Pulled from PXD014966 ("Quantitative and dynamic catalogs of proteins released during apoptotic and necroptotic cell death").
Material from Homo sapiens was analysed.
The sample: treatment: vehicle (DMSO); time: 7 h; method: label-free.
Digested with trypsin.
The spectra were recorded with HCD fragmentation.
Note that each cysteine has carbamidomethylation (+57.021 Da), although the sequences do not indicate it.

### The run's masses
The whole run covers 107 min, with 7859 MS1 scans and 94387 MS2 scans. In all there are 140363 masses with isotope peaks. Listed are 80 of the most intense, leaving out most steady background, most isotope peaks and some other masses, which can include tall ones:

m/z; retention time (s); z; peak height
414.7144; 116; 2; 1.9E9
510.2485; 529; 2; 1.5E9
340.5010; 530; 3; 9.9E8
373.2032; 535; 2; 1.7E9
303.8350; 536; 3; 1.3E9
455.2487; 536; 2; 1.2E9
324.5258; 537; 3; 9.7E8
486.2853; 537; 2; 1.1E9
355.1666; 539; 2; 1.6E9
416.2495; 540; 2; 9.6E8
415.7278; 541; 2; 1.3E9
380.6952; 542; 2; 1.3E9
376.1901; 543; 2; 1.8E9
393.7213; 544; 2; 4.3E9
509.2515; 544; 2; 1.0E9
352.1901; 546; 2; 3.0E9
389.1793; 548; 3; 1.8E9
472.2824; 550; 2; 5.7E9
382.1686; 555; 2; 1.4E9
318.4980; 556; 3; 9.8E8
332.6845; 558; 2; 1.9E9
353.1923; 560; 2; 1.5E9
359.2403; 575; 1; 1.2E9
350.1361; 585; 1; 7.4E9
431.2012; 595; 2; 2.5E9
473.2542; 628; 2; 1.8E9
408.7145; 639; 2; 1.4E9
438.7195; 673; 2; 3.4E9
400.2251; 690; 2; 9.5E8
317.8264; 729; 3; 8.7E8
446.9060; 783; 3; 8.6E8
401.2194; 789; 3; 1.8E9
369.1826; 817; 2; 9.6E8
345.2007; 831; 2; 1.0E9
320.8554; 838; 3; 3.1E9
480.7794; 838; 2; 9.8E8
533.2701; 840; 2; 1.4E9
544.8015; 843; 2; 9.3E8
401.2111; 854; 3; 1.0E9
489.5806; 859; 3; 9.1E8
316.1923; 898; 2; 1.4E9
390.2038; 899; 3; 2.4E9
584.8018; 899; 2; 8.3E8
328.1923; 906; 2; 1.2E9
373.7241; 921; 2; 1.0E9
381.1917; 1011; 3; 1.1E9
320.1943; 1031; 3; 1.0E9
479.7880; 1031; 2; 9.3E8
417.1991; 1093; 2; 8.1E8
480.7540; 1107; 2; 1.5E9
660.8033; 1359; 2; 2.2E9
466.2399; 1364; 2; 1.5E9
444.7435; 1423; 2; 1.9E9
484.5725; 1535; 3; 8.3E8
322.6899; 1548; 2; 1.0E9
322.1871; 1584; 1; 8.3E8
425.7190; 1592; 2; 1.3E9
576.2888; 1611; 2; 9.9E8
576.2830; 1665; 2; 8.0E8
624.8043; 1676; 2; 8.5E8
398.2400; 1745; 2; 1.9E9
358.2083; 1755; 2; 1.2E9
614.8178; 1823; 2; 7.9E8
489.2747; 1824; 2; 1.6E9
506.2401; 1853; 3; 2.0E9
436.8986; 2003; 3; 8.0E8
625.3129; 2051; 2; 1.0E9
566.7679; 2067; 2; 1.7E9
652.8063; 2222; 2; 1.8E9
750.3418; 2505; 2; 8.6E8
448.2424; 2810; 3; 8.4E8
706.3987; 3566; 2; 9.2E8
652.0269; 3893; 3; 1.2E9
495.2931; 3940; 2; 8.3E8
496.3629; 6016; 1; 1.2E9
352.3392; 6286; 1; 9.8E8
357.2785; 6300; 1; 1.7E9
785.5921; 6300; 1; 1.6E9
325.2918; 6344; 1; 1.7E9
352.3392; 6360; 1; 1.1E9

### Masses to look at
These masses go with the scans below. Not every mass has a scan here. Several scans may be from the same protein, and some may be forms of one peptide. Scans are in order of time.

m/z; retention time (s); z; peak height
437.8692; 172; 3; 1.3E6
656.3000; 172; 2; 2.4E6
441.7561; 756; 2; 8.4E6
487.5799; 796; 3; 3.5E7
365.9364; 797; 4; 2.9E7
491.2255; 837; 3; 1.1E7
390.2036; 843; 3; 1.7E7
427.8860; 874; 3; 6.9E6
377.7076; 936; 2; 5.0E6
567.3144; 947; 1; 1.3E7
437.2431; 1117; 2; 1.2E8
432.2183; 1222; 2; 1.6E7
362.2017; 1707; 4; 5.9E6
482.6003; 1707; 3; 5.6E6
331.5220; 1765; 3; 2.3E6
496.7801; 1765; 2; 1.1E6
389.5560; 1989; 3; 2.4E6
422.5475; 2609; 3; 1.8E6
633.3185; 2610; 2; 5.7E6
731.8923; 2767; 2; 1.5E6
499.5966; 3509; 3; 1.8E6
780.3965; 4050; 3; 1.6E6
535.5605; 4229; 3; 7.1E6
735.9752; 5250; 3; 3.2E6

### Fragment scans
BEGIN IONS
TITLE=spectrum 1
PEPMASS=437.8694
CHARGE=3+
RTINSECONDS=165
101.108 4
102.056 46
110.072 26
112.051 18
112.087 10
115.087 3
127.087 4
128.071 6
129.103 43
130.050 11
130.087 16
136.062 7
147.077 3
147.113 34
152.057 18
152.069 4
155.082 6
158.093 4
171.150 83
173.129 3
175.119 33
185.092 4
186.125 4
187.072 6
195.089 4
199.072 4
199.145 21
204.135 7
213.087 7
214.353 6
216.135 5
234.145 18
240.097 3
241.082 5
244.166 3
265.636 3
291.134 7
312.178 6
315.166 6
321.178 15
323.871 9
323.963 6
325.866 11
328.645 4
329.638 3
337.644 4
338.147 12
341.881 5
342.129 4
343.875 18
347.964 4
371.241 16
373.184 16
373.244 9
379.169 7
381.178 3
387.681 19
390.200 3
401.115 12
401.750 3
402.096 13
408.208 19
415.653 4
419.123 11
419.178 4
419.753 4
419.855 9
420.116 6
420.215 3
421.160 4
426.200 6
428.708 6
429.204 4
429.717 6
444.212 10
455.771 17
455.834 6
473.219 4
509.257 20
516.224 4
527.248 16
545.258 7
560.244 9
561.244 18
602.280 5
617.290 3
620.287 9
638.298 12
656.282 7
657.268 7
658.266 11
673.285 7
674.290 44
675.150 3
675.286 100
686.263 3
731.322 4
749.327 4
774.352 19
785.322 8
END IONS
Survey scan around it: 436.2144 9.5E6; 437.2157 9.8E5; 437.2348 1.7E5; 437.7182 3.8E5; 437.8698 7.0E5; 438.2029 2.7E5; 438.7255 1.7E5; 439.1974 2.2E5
Peptide: KGEETEETSSSK
Certainty: 99%
Protein: Craniofacial development protein 1 (CFDP1, Q9UEE9)
Marked peaks:
- 101.108: a1
- 102.056: E immonium
- 129.103: y1-H2O
- 130.087: y1-NH3
- 147.113: y1
- 186.125: b2
- 216.135: y2-H2O
- 234.145: y2
- 315.166: b3
- 321.178: y3
- 328.645: b6-H2O(2+)
- 390.200: y4-H2O
- 408.208: y4
- 426.200: b4-H2O
- 444.212: b4
- 509.257: y5
- 527.248: b5-H2O
- 545.258: b5
- 620.287: y6-H2O
- 638.298: y6
- 656.282: b6-H2O
- 657.268: b6-NH3
- 674.290: b6
- 749.327: y7-H2O
- 785.322: b7-H2O

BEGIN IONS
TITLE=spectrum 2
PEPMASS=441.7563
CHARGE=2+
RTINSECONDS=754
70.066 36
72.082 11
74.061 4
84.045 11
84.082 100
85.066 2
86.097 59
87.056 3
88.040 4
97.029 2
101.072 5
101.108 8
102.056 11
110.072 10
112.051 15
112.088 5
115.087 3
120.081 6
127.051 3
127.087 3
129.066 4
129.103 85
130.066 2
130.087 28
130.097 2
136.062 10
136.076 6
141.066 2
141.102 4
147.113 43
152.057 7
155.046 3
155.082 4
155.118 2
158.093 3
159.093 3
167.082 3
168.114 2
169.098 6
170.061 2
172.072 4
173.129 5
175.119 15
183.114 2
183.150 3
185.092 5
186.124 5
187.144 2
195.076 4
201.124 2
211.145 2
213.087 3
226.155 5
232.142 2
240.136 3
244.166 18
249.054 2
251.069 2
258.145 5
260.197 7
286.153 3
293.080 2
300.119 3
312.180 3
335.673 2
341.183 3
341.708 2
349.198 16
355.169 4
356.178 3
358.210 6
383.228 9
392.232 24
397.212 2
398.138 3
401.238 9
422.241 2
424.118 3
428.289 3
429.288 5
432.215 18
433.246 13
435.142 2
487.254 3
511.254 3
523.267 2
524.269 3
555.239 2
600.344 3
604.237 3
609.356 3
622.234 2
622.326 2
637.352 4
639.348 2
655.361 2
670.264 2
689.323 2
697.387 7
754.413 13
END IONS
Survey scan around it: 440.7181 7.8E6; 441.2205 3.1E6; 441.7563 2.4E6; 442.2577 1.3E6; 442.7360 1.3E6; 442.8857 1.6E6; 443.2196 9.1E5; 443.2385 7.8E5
Peptide: KGPLENPK
Certainty: 99%
Protein: Dimethyladenosine transferase 2, mitochondrial (TFB2M, Q9H5Q4)
Marked peaks:
- 70.066: P immonium
- 84.045: E-H2O immonium
- 84.082: K-NH3 immonium
- 86.097: L/I immonium
- 87.056: N immonium
- 101.108: a1
- 102.056: E immonium
- 129.103: y1-H2O
- 130.087: y1-NH3
- 147.113: y1
- 168.114: b2-H2O
- 169.098: b2-NH3
- 186.124: b2
- 226.155: y2-H2O
- 244.166: y2
- 341.183: y3-NH3
- 349.198: y6(2+)
- 358.210: y3
- 397.212: int. GPLE
- 433.246: p-NH3(2+)
- 487.254: y4
- 622.326: b6-NH3
- 639.348: b6
- 697.387: y6
- 754.413: y7

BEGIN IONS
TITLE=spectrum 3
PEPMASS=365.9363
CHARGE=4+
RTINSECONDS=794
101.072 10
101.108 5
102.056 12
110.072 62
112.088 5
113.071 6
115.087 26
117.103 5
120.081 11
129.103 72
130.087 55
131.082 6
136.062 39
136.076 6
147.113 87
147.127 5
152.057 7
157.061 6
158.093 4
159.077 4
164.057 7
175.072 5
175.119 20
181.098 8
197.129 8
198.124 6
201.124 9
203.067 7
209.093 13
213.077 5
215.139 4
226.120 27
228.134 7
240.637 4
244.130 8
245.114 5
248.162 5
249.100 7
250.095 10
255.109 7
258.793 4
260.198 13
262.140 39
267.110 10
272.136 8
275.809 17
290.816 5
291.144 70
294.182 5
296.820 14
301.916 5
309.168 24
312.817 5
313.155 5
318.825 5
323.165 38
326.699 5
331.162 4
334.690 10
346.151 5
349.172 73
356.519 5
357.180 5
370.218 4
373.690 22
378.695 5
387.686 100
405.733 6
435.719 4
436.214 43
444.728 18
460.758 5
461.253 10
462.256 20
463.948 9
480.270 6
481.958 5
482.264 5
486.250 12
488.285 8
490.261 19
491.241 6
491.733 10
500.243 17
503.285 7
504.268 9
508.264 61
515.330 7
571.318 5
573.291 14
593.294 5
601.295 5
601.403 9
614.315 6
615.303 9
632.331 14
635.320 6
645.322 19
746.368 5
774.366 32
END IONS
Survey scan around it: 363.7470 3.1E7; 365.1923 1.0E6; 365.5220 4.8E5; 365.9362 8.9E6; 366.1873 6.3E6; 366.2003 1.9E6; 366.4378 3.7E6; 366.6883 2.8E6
Peptide: DRVHHEPQLSDK
Certainty: 99%
Protein: Calumenin (CALU, O43852)
Marked peaks:
- 101.072: Q immonium
- 101.108: K immonium
- 102.056: E immonium
- 110.072: H immonium
- 112.088: R-NH3 immonium
- 129.103: y1-H2O
- 130.087: y1-NH3
- 147.113: y1
- 175.072: int. SD-CO
- 198.124: int. PQ-CO
- 201.124: int. LS
- 203.067: int. SD
- 226.120: int. PQ
- 244.130: y2-H2O
- 245.114: y2-NH3
- 249.100: int. HE-H2O
- 255.109: b2-NH3
- 258.793: b6(3+)
- 262.140: y2
- 267.110: int. HE
- 272.136: b2
- 291.144: b7(3+)
- 323.165: b5(2+)
- 331.162: y3-H2O
- 349.172: y3
- 387.686: b6(2+)
- 436.214: b7(2+)
- 462.256: y4
- 480.270: a4
- 491.241: b4-NH3
- 491.733: b8-NH3(2+)
- 500.243: b8(2+)
- 508.264: b4
- 573.291: y5-NH3
- 645.322: b5
- 746.368: a6
- 774.366: b6

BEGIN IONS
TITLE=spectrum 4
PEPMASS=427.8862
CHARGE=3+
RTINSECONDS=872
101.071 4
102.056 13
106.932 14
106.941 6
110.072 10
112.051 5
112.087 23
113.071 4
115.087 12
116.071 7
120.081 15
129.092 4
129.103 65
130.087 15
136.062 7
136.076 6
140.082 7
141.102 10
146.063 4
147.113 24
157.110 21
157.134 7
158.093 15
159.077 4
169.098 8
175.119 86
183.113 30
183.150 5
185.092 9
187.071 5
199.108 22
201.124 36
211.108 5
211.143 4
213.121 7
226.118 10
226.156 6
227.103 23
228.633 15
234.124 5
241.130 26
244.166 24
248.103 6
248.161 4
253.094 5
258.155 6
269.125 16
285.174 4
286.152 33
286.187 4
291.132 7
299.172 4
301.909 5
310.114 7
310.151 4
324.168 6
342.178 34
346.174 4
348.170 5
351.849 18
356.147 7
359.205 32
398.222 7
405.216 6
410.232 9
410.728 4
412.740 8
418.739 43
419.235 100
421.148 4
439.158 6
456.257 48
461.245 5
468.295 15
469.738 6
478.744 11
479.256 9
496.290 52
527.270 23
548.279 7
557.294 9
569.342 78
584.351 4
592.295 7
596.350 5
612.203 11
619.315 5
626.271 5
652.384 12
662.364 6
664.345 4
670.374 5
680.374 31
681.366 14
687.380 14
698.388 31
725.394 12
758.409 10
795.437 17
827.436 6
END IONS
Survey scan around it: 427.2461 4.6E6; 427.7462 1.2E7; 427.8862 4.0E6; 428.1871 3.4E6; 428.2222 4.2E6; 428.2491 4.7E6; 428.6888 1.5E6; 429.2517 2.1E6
Peptide: EVPEENKPPSR
Certainty: 99%
Protein: Solute carrier family 38 member 10 (SLC38A10, Q9HBR0)
Marked peaks:
- 102.056: a1
- 112.087: R-NH3 immonium
- 157.110: y1-H2O
- 158.093: y1-NH3
- 175.119: y1
- 201.124: a2
- 211.108: b2-H2O
- 228.633: y4(2+)
- 342.178: y3-NH3
- 351.849: y9(3+)
- 356.147: int. PEE
- 359.205: y3
- 405.216: y7-H2O(2+)
- 456.257: y4
- 469.738: y8-H2O(2+)
- 478.744: y8(2+)
- 527.270: y9(2+)
- 584.351: y5
- 681.366: y6-NH3
- 698.388: y6
- 827.436: y7

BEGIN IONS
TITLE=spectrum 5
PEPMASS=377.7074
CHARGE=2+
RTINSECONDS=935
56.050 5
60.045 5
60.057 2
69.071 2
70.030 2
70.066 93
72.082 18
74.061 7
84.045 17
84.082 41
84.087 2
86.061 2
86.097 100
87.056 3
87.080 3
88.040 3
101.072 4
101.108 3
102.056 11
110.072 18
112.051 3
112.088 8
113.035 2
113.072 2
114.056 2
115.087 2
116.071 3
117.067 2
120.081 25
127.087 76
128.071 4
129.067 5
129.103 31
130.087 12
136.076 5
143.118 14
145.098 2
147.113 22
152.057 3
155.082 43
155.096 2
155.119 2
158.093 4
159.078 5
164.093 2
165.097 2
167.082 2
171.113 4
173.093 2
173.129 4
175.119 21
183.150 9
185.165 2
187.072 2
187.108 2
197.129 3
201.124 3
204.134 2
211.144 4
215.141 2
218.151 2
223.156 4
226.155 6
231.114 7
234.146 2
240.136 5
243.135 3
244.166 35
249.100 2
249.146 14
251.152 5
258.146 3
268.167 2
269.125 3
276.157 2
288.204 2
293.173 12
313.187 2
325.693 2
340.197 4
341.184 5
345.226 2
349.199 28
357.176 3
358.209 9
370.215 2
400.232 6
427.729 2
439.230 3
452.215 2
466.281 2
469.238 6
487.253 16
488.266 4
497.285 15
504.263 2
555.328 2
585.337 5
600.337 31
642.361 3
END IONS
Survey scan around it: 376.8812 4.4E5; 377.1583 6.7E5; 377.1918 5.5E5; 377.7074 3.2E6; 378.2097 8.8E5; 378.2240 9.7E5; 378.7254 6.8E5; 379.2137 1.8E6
Against scan 2, this peptide measures about 128.10 Da lighter. Shared peaks include scan 2's y1, y2, y3, y4 and y6(2+).
Peptide: GPLENPK
Certainty: 99%
Protein: Dimethyladenosine transferase 2, mitochondrial (TFB2M, Q9H5Q4)
Marked peaks:
- 70.066: P immonium
- 84.045: E-H2O immonium
- 84.082: K-NH3 immonium
- 86.097: L/I immonium
- 87.056: N immonium
- 101.108: K immonium
- 102.056: E immonium
- 127.087: a2
- 129.103: y1-H2O
- 130.087: y1-NH3
- 147.113: y1
- 155.082: b2
- 183.150: int. PL-CO
- 211.144: int. PL
- 215.141: int. LE-CO
- 226.155: y2-H2O
- 243.135: int. LE
- 244.166: y2
- 268.167: b3
- 340.197: y6-H2O(2+)
- 341.184: y3-NH3
- 349.199: y6(2+)
- 357.176: int. LEN
- 358.209: y3
- 469.238: y4-H2O
- 487.253: y4
- 600.337: y5

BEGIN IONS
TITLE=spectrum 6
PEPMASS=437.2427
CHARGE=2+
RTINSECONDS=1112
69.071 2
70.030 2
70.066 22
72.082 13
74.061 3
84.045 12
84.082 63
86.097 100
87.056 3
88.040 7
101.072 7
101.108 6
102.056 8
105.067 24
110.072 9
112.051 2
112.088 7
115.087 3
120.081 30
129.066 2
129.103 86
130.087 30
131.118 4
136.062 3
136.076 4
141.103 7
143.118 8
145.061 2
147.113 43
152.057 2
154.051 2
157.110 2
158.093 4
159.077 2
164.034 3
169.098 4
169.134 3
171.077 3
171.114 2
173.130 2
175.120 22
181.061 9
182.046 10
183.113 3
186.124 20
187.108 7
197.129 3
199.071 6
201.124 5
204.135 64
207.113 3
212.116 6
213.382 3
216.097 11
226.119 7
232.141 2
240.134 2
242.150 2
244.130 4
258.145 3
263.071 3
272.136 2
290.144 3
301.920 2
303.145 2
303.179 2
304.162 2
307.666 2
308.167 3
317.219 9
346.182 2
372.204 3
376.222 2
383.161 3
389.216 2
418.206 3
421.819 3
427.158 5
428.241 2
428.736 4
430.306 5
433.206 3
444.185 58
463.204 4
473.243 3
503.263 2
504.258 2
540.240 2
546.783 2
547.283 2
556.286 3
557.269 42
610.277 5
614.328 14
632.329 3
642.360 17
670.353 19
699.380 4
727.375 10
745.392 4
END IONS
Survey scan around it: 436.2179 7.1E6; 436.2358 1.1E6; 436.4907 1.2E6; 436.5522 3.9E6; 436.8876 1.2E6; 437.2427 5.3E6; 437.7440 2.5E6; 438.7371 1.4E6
Peptide: RDGDILGK
Certainty: 98%
Protein: 10 kDa heat shock protein, mitochondrial (HSPE1, P61604)
Marked peaks:
- 84.082: K-NH3 immonium
- 86.097: L/I immonium
- 88.040: D immonium
- 101.108: K immonium
- 112.088: R-NH3 immonium
- 129.103: y1-H2O
- 130.087: y1-NH3
- 143.118: int. LG-CO
- 147.113: y1
- 171.114: int. LG
- 186.124: y2-H2O
- 187.108: y2-NH3
- 204.135: y2
- 272.136: b2
- 317.219: y3
- 427.158: b4-NH3
- 428.241: p-H2O(2+)
- 430.306: y4
- 444.185: b4
- 540.240: b5-NH3
- 557.269: b5
- 642.360: a6
- 670.353: b6
- 699.380: a7
- 727.375: b7

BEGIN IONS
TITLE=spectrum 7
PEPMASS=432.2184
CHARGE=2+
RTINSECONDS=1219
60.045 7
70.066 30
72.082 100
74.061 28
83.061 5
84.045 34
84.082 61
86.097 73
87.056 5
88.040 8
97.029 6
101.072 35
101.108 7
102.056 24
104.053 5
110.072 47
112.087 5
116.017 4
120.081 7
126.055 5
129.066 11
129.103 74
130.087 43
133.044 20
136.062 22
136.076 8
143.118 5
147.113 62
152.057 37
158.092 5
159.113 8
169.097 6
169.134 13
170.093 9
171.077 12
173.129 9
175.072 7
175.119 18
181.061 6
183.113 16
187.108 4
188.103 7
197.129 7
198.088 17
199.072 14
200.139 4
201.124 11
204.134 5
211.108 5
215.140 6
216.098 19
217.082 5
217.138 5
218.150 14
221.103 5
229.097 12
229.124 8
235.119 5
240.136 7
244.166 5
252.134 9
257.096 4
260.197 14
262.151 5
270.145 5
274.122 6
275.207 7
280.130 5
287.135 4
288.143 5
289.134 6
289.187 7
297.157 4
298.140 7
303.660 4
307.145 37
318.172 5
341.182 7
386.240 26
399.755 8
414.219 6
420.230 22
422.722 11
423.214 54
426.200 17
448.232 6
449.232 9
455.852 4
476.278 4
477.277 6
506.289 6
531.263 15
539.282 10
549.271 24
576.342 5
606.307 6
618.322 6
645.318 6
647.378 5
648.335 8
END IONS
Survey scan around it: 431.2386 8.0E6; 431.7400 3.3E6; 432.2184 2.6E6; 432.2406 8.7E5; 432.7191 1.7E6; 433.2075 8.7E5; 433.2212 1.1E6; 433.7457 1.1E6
Peptide: QSVELCK
Certainty: 99%
Protein: Clathrin heavy chain 1 (CLTC, Q00610) (or a close relative)
Marked peaks:
- 60.045: S immonium
- 72.082: V immonium
- 84.045: E-H2O immonium
- 84.082: K-NH3 immonium
- 86.097: L/I immonium
- 101.072: a1
- 101.108: K immonium
- 102.056: E immonium
- 129.103: y1-H2O
- 130.087: y1-NH3
- 133.044: C(cam) immonium
- 147.113: y1
- 188.103: a2
- 198.088: b2-H2O
- 199.072: b2-NH3
- 216.098: b2
- 289.134: y2-H2O
- 297.157: b3-H2O
- 298.140: b3-NH3
- 307.145: y2
- 420.230: y3
- 423.214: p-H2O(2+)
- 426.200: b4-H2O
- 531.263: y4-H2O
- 539.282: b5-H2O
- 549.271: y4
- 648.335: y5

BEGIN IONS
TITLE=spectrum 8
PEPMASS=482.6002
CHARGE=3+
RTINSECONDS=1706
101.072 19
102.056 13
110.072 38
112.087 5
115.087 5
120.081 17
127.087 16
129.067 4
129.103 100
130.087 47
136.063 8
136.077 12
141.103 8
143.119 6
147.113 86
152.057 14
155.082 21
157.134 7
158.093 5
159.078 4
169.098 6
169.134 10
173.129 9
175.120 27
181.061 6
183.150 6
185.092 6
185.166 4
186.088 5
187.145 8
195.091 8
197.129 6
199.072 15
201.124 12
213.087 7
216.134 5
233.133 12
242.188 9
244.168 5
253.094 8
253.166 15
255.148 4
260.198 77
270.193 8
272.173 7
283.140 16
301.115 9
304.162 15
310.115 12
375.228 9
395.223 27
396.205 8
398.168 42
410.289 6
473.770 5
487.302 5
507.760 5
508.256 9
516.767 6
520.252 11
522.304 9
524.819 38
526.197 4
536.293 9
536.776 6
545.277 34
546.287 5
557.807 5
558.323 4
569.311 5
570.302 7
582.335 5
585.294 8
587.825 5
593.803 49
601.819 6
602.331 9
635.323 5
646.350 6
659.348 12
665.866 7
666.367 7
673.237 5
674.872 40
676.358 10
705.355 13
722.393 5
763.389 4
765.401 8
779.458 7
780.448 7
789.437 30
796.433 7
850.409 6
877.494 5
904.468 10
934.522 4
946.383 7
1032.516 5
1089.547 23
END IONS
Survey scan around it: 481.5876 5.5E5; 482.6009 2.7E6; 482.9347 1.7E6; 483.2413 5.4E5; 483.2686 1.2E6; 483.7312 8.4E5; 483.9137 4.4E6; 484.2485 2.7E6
Peptide: PGQDIRPIGHDIK
Certainty: 99%
Protein: Gephyrin (GPHN, Q9NQX3)
Marked peaks:
- 101.072: Q immonium
- 110.072: H immonium
- 112.087: R-NH3 immonium
- 127.087: a2
- 129.103: y1-H2O
- 130.087: y1-NH3
- 147.113: y1
- 155.082: b2
- 242.188: y2-H2O
- 255.148: a3
- 260.198: y2
- 283.140: b3
- 301.115: int. GQD
- 310.115: int. GHD
- 375.228: y3
- 398.168: b4
- 520.252: int. PIGHD
- 524.819: y9(2+)
- 536.293: b10(2+)
- 569.311: y5
- 582.335: y10(2+)
- 585.294: b11-NH3(2+)
- 593.803: b11(2+)
- 665.866: y12-H2O(2+)
- 666.367: y12-NH3(2+)
- 674.872: y12(2+)
- 877.494: b8
- 934.522: b9

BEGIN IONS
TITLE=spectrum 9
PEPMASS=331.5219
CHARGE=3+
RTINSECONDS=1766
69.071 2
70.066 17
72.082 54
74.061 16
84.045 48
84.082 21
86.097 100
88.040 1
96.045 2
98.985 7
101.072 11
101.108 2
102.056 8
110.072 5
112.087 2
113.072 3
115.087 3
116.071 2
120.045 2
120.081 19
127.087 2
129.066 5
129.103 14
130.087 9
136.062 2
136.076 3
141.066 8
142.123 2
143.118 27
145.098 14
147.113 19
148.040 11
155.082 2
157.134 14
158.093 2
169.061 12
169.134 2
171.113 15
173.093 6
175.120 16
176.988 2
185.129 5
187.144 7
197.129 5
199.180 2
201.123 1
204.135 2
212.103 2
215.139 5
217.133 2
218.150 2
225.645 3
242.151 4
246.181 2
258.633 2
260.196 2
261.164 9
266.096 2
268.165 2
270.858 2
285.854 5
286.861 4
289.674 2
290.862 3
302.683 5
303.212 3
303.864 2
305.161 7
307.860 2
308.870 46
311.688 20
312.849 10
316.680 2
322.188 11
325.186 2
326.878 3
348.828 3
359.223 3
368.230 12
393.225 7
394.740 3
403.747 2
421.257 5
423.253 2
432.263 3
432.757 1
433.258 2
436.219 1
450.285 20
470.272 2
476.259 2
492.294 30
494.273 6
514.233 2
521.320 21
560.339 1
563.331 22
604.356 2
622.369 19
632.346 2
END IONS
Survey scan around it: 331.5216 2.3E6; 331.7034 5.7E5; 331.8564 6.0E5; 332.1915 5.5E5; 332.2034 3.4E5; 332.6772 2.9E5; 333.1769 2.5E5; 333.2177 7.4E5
Peptide: EGALTAFRK
Certainty: 99%
Protein: 26S proteasome non-ATPase regulatory subunit 6 (PSMD6, Q15008)
Marked peaks:
- 74.061: y1(2+)
- 84.045: E-H2O immonium
- 84.082: K-NH3 immonium
- 86.097: L/I immonium
- 101.108: K immonium
- 102.056: a1
- 112.087: R-NH3 immonium
- 120.081: F immonium
- 129.103: y1-H2O
- 130.087: y1-NH3
- 147.113: y1
- 169.061: b2-H2O
- 217.133: y3-NH3(2+)
- 225.645: y3(2+)
- 242.151: int. GAL
- 261.164: y4(2+)
- 302.683: y5-H2O(2+)
- 303.212: y2
- 311.688: y5(2+)
- 359.223: y6-H2O(2+)
- 368.230: y6(2+)
- 394.740: y7-H2O(2+)
- 403.747: y7(2+)
- 423.253: y8-H2O(2+)
- 432.263: y8(2+)
- 433.258: y3-NH3
- 450.285: y3
- 476.259: int. TAFR
- 521.320: y4
- 604.356: y5-H2O
- 622.369: y5

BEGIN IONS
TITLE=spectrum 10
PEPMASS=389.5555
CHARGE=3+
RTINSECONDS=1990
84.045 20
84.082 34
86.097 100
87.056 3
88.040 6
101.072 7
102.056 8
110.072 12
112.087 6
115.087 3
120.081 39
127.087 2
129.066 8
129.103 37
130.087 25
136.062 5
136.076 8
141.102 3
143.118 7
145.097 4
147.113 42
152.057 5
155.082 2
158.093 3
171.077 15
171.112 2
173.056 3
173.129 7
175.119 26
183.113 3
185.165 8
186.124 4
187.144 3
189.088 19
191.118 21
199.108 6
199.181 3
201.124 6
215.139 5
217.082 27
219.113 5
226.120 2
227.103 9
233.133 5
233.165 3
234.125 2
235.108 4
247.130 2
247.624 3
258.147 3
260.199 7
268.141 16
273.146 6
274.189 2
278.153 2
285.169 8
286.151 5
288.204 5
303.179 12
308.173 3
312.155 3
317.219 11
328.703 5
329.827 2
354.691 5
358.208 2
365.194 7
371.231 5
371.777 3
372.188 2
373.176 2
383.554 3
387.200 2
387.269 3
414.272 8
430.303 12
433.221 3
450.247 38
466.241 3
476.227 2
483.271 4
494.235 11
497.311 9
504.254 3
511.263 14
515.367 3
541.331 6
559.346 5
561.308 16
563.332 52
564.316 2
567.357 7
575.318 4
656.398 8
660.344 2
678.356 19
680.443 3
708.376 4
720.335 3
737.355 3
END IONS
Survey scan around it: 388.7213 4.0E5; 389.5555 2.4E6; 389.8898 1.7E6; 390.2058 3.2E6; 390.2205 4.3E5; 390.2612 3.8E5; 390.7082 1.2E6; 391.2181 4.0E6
Peptide: QRPEPELGLK
Certainty: 99%
Protein: Solute carrier family 38 member 10 (SLC38A10, Q9HBR0)
Marked peaks:
- 84.045: E-H2O immonium
- 84.082: K-NH3 immonium
- 86.097: L/I immonium
- 101.072: a1
- 102.056: E immonium
- 112.087: R-NH3 immonium
- 129.103: y1-H2O
- 130.087: y1-NH3
- 147.113: y1
- 247.130: b4-H2O(2+)
- 247.624: b4-NH3(2+)
- 260.199: y2
- 268.141: b2-NH3
- 285.169: b2
- 317.219: y3
- 328.703: y6(2+)
- 365.194: b3-NH3
- 383.554: p-H2O(3+)
- 430.303: y4
- 483.271: a4
- 494.235: b4-NH3
- 511.263: b4
- 541.331: y5-H2O
- 559.346: y5
- 656.398: y6
- 720.335: b6-NH3
- 737.355: b6

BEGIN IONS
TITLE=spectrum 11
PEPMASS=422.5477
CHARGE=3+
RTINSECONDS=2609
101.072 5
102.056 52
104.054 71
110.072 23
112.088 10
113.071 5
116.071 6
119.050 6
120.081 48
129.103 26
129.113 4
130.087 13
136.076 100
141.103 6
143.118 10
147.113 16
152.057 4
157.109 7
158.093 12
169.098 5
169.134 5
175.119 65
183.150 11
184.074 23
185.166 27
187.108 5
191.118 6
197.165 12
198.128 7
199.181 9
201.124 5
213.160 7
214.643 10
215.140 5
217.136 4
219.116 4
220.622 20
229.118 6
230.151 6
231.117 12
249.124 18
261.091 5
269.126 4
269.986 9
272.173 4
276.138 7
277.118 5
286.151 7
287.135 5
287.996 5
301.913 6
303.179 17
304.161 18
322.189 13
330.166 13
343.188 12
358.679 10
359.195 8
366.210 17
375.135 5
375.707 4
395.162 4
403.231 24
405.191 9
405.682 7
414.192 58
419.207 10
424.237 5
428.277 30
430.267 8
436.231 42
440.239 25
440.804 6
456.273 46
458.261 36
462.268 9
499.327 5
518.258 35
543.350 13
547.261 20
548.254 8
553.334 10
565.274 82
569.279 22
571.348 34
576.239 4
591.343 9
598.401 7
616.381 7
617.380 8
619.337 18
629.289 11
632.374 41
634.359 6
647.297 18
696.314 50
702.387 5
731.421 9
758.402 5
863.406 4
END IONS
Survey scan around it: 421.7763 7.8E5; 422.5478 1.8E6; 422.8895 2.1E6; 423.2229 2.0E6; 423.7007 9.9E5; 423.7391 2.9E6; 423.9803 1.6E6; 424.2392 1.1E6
Peptide: RWIYEDVER
Certainty: 99%
Protein: Calumenin (CALU, O43852)
Marked peaks:
- 102.056: E immonium
- 112.088: R-NH3 immonium
- 129.113: a1
- 136.076: Y immonium
- 157.109: y1-H2O
- 158.093: y1-NH3
- 175.119: y1
- 286.151: y2-H2O
- 287.135: y2-NH3
- 304.161: y2
- 343.188: b2
- 403.231: y3
- 405.682: y6(2+)
- 428.277: a3
- 456.273: b3
- 518.258: y4
- 591.343: a4
- 619.337: b4
- 629.289: y5-H2O
- 647.297: y5
- 863.406: b6
Likely also present: KTEVLMENFR/3 at m/z 422.89, with b2 230.151, y2 322.189, b3 359.195, y3 436.231, b4 458.261, y4 565.274, b5 571.348, y5 696.314, b6 702.387

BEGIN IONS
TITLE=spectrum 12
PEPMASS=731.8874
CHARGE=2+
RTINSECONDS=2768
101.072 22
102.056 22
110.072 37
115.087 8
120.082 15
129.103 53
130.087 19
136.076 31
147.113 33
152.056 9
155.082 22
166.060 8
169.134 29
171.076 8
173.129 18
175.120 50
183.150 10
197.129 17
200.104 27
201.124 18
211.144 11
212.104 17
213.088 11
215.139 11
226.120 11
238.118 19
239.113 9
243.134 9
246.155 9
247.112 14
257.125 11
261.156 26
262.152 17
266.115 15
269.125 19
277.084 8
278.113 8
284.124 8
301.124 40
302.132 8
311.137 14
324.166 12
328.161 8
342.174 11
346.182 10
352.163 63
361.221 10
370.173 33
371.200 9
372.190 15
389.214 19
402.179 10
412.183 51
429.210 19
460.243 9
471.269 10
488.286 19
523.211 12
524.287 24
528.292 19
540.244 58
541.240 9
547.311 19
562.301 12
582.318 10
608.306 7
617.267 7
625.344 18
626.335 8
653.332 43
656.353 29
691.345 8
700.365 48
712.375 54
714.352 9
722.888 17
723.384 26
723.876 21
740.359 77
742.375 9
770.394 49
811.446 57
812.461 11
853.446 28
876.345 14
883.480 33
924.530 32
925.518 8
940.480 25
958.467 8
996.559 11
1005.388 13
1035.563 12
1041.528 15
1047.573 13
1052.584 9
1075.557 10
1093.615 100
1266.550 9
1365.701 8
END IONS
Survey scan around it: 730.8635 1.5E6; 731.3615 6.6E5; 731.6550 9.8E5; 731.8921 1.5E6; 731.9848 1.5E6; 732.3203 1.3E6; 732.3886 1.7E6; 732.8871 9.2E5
Peptide: PGGGTPLLNGAGPGAAR
Certainty: 90%
Protein: H(+)/Cl(-) exchange transporter 7 (CLCN7, P51798)
Marked peaks:
- 155.082: b2
- 175.120: y1
- 200.104: int. GAA
- 212.104: b3
- 226.120: int. AGP
- 246.155: y2
- 269.125: b4
- 352.163: b5-H2O
- 370.173: b5
- 471.269: y5
- 528.292: y6
- 547.311: y12(2+)
- 562.301: b7-H2O
- 656.353: y8
- 722.888: p-H2O(2+)
- 723.384: p-NH3(2+)
- 770.394: y9
- 883.480: y10
- 996.559: y11
- 1093.615: y12

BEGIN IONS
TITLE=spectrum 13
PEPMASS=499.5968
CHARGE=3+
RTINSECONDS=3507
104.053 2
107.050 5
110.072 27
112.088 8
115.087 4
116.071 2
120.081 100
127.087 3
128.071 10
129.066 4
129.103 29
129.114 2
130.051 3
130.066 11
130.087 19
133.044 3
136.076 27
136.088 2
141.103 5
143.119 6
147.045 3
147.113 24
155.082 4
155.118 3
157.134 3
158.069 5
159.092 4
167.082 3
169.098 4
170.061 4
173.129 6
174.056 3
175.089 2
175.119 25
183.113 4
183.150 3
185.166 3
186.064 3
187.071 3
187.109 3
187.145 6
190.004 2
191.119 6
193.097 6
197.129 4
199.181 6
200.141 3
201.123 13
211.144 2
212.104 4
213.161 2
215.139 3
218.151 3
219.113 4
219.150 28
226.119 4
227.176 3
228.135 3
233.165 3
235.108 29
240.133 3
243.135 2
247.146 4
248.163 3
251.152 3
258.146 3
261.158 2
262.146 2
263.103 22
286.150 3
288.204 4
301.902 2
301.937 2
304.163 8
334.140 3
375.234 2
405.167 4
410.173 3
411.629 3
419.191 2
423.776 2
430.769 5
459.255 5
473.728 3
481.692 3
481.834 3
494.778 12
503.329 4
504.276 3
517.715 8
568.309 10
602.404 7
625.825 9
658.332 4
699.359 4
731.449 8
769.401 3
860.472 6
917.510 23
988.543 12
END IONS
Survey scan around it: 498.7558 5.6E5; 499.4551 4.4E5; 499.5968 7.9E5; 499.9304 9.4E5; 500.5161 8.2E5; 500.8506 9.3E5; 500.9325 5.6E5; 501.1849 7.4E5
Peptide: VFDFAGEEVRVTK
Certainty: 99%
Protein: Craniofacial development protein 1 (CFDP1, Q9UEE9)
Marked peaks:
- 112.088: R-NH3 immonium
- 116.071: y2-NH3(2+)
- 120.081: F immonium
- 129.103: y1-H2O
- 129.114: R immonium
- 130.087: y1-NH3
- 147.113: y1
- 219.150: a2
- 247.146: b2
- 248.163: y2
- 334.140: int. DFA
- 410.173: int. FDF
- 459.255: y8(2+)
- 494.778: y9(2+)
- 503.329: y4
- 568.309: y10(2+)
- 602.404: y5
- 625.825: y11(2+)
- 699.359: y12(2+)
- 731.449: y6
- 860.472: y7
- 917.510: y8
- 988.543: y9

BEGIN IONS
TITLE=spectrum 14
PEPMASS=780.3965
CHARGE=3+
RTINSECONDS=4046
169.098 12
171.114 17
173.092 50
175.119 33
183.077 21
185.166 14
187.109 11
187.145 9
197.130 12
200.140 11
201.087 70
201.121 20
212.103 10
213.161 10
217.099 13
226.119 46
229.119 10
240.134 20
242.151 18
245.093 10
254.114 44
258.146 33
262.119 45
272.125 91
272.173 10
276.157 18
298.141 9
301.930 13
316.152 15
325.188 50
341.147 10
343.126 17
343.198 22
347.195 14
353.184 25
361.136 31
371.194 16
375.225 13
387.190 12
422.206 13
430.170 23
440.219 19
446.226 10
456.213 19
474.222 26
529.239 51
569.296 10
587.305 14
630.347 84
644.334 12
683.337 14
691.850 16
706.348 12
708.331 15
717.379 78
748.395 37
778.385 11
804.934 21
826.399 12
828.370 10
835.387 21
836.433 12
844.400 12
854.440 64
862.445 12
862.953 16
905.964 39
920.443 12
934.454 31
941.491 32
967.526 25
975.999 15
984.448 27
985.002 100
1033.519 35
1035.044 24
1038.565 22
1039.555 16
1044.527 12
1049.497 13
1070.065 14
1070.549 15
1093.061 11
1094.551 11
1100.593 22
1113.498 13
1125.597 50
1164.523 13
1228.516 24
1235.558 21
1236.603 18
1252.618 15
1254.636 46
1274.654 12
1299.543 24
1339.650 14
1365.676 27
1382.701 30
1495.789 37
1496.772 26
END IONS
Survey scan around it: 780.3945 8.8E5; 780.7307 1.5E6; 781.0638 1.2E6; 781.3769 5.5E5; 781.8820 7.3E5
Peptide: EAAVSASDILQESAIHSPGTVEK
Certainty: 99%
Protein: Protein CUSTOS (CUSTOS, Q96C57)
Marked peaks:
- 169.098: int. VS-H2O
- 171.114: int. AV
- 173.092: a2
- 183.077: b2-H2O
- 187.109: int. VS
- 201.087: b2
- 229.119: int. DI
- 242.151: int. LQ
- 254.114: b3-H2O
- 258.146: y2-H2O
- 272.125: b3
- 276.157: y2
- 298.141: int. SDI-H2O
- 316.152: int. SDI
- 343.198: a4
- 353.184: b4-H2O
- 361.136: int. SASD
- 371.194: b4
- 375.225: y3
- 387.190: int. ASDI
- 440.219: b5-H2O
- 630.347: y6
- 683.337: y13-NH3(2+)
- 691.850: y13(2+)
- 717.379: y7
- 748.395: y14(2+)
- 804.934: y15(2+)
- 826.399: b9-H2O
- 836.433: y8-H2O
- 844.400: b9
- 854.440: y8
- 862.445: y16(2+)
- 862.953: y16(2+) isotope
- 905.964: y17(2+)
- 941.491: y18(2+)
- 967.526: y9
- 975.999: y19-H2O(2+)
- 985.002: y19(2+)
- 1038.565: y10
- 1070.065: y21(2+)
- 1125.597: y11
- 1254.636: y12
- 1365.676: y13-NH3
- 1382.701: y13
- 1495.789: y14

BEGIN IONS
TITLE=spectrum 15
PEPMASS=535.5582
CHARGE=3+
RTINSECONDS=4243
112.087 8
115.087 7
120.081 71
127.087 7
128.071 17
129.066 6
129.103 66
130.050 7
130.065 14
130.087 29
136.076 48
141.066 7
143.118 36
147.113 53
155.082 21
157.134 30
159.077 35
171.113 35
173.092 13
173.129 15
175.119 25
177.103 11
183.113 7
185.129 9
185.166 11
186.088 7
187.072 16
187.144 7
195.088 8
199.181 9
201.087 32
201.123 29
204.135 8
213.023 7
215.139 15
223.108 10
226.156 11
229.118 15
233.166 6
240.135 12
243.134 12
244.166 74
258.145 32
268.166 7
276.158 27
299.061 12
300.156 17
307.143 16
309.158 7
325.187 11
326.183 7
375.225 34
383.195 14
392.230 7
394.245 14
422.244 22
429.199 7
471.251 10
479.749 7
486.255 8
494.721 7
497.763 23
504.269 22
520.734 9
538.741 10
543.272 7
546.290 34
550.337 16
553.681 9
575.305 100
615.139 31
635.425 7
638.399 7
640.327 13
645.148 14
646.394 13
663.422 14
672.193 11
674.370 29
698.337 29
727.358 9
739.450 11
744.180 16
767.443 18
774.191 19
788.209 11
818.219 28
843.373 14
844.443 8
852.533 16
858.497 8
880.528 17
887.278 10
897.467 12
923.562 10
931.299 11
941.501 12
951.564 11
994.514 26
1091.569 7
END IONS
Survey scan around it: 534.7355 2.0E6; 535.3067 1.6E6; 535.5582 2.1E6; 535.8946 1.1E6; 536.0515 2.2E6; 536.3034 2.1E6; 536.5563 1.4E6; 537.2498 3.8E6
Peptide: GQFSTDELVAEVEK plus an iron(III) ion in place of three protons (+52.911 Da), site not determined
Certainty: 90%
Protein: Clathrin heavy chain 1 (CLTC, Q00610) (or a close relative)
Marked peaks:
- 120.081: F immonium
- 129.103: y1-H2O
- 130.065: y2-NH3(2+)
- 130.087: y1-NH3
- 147.113: y1
- 186.088: b2
- 258.145: y2-H2O
- 276.158: y2
- 300.156: int. VAE
- 375.225: y3
- 429.199: int. AEVE
- 486.255: y4-H2O
- 504.269: y4
- 575.305: y5
- 674.370: y6
- 818.219: b7
- 931.299: b8

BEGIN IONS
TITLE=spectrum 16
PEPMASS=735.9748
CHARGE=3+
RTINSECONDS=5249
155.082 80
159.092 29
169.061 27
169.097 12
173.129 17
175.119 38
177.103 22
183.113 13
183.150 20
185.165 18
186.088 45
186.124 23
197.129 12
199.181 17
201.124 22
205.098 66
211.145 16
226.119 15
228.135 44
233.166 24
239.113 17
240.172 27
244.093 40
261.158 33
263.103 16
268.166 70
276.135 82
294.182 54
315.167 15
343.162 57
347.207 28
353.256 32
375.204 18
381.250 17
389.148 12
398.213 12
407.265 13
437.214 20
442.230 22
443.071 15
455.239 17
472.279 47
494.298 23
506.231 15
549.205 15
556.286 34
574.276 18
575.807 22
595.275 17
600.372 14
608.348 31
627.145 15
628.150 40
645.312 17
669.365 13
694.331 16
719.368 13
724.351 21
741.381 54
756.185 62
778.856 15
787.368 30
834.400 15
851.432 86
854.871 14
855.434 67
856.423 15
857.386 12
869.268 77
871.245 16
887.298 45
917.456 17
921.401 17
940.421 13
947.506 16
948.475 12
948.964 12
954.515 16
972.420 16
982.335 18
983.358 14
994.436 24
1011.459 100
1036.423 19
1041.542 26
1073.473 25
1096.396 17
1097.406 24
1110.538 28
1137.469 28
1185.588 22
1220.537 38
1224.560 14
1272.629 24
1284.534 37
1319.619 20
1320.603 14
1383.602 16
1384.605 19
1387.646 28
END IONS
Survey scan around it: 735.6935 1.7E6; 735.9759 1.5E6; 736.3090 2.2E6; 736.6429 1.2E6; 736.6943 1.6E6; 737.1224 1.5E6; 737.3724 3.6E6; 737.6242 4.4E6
Peptide: GQCDLELINVCNENSLFK with an iron(III) ion in place of three protons (+52.911 Da) (unlocalised)
Certainty: 90%
Protein: Clathrin heavy chain 1 (CLTC, Q00610)
Marked peaks:
- 169.061: b2-NH3
- 186.088: b2
- 294.182: y2
- 315.167: int. NSL
- 407.265: y3
- 494.298: y4
- 506.231: y8(2+)
- 608.348: y5
- 627.145: b5
- 719.368: y6-H2O
- 756.185: b6
- 834.400: y7-NH3
- 851.432: y7
- 869.268: b7
- 994.436: y8-NH3
- 1011.459: y8
- 1096.396: b9
- 1110.538: y9
- 1224.560: y10

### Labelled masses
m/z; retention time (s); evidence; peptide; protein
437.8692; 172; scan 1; KGEETEETSSSK; CFDP1
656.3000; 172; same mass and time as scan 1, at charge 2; KGEETEETSSSK; CFDP1
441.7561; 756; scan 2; KGPLENPK; TFB2M
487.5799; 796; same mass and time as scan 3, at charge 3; DRVHHEPQLSDK; CALU
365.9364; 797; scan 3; DRVHHEPQLSDK; CALU
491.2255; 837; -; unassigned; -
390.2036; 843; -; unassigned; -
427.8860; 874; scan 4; EVPEENKPPSR; SLC38A10
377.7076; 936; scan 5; GPLENPK; TFB2M
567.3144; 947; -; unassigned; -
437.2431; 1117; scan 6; RDGDILGK; HSPE1
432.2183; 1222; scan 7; QSVELCK; CLTC (or a close relative)
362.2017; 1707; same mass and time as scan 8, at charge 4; PGQDIRPIGHDIK; GPHN
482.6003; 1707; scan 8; PGQDIRPIGHDIK; GPHN
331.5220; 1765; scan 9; EGALTAFRK; PSMD6
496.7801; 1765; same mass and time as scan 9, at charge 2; EGALTAFRK; PSMD6
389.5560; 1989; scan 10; QRPEPELGLK; SLC38A10
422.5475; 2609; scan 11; RWIYEDVER; CALU
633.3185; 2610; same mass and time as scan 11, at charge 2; RWIYEDVER; CALU
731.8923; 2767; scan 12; PGGGTPLLNGAGPGAAR; CLCN7
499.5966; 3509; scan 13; VFDFAGEEVRVTK; CFDP1
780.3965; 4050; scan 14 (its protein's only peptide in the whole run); EAAVSASDILQESAIHSPGTVEK; CUSTOS (rests on one peptide)
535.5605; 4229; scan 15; GQFSTDELVAEVEK and an iron(III) ion in place of three protons (+52.911 Da), position not fixed by the fragments; CLTC (or a close relative)
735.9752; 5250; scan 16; GQCDLELINVCNENSLFK with an iron(III) ion in place of three protons (+52.911 Da); the site is not settled; CLTC

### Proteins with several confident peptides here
- Scans 1 and 13: 2 peptides of Craniofacial development protein 1 (CFDP1, Q9UEE9). These scans cover residues 135-146 and 168-180 of its 299 residues.
- Scans 2 and 5: 2 peptides of Dimethyladenosine transferase 2, mitochondrial (TFB2M, Q9H5Q4). These scans cover residues 277-284 of its 396 residues.
- Scans 3 and 11: 2 peptides of Calumenin (CALU, O43852). These scans cover residues 26-37 and 103-111 of its 315 residues.
- Scans 4 and 10: 2 peptides of Solute carrier family 38 member 10 (SLC38A10, Q9HBR0). These scans cover residues 515-525 and 1014-1023 of its 1119 residues.
- Scans 7, 15 and 16: 3 peptides of Clathrin heavy chain 1 (CLTC, Q00610). These scans cover residues 838-851, 924-941 and 1523-1529 of its 1675 residues. 2 of the peptides could also come from a close relative.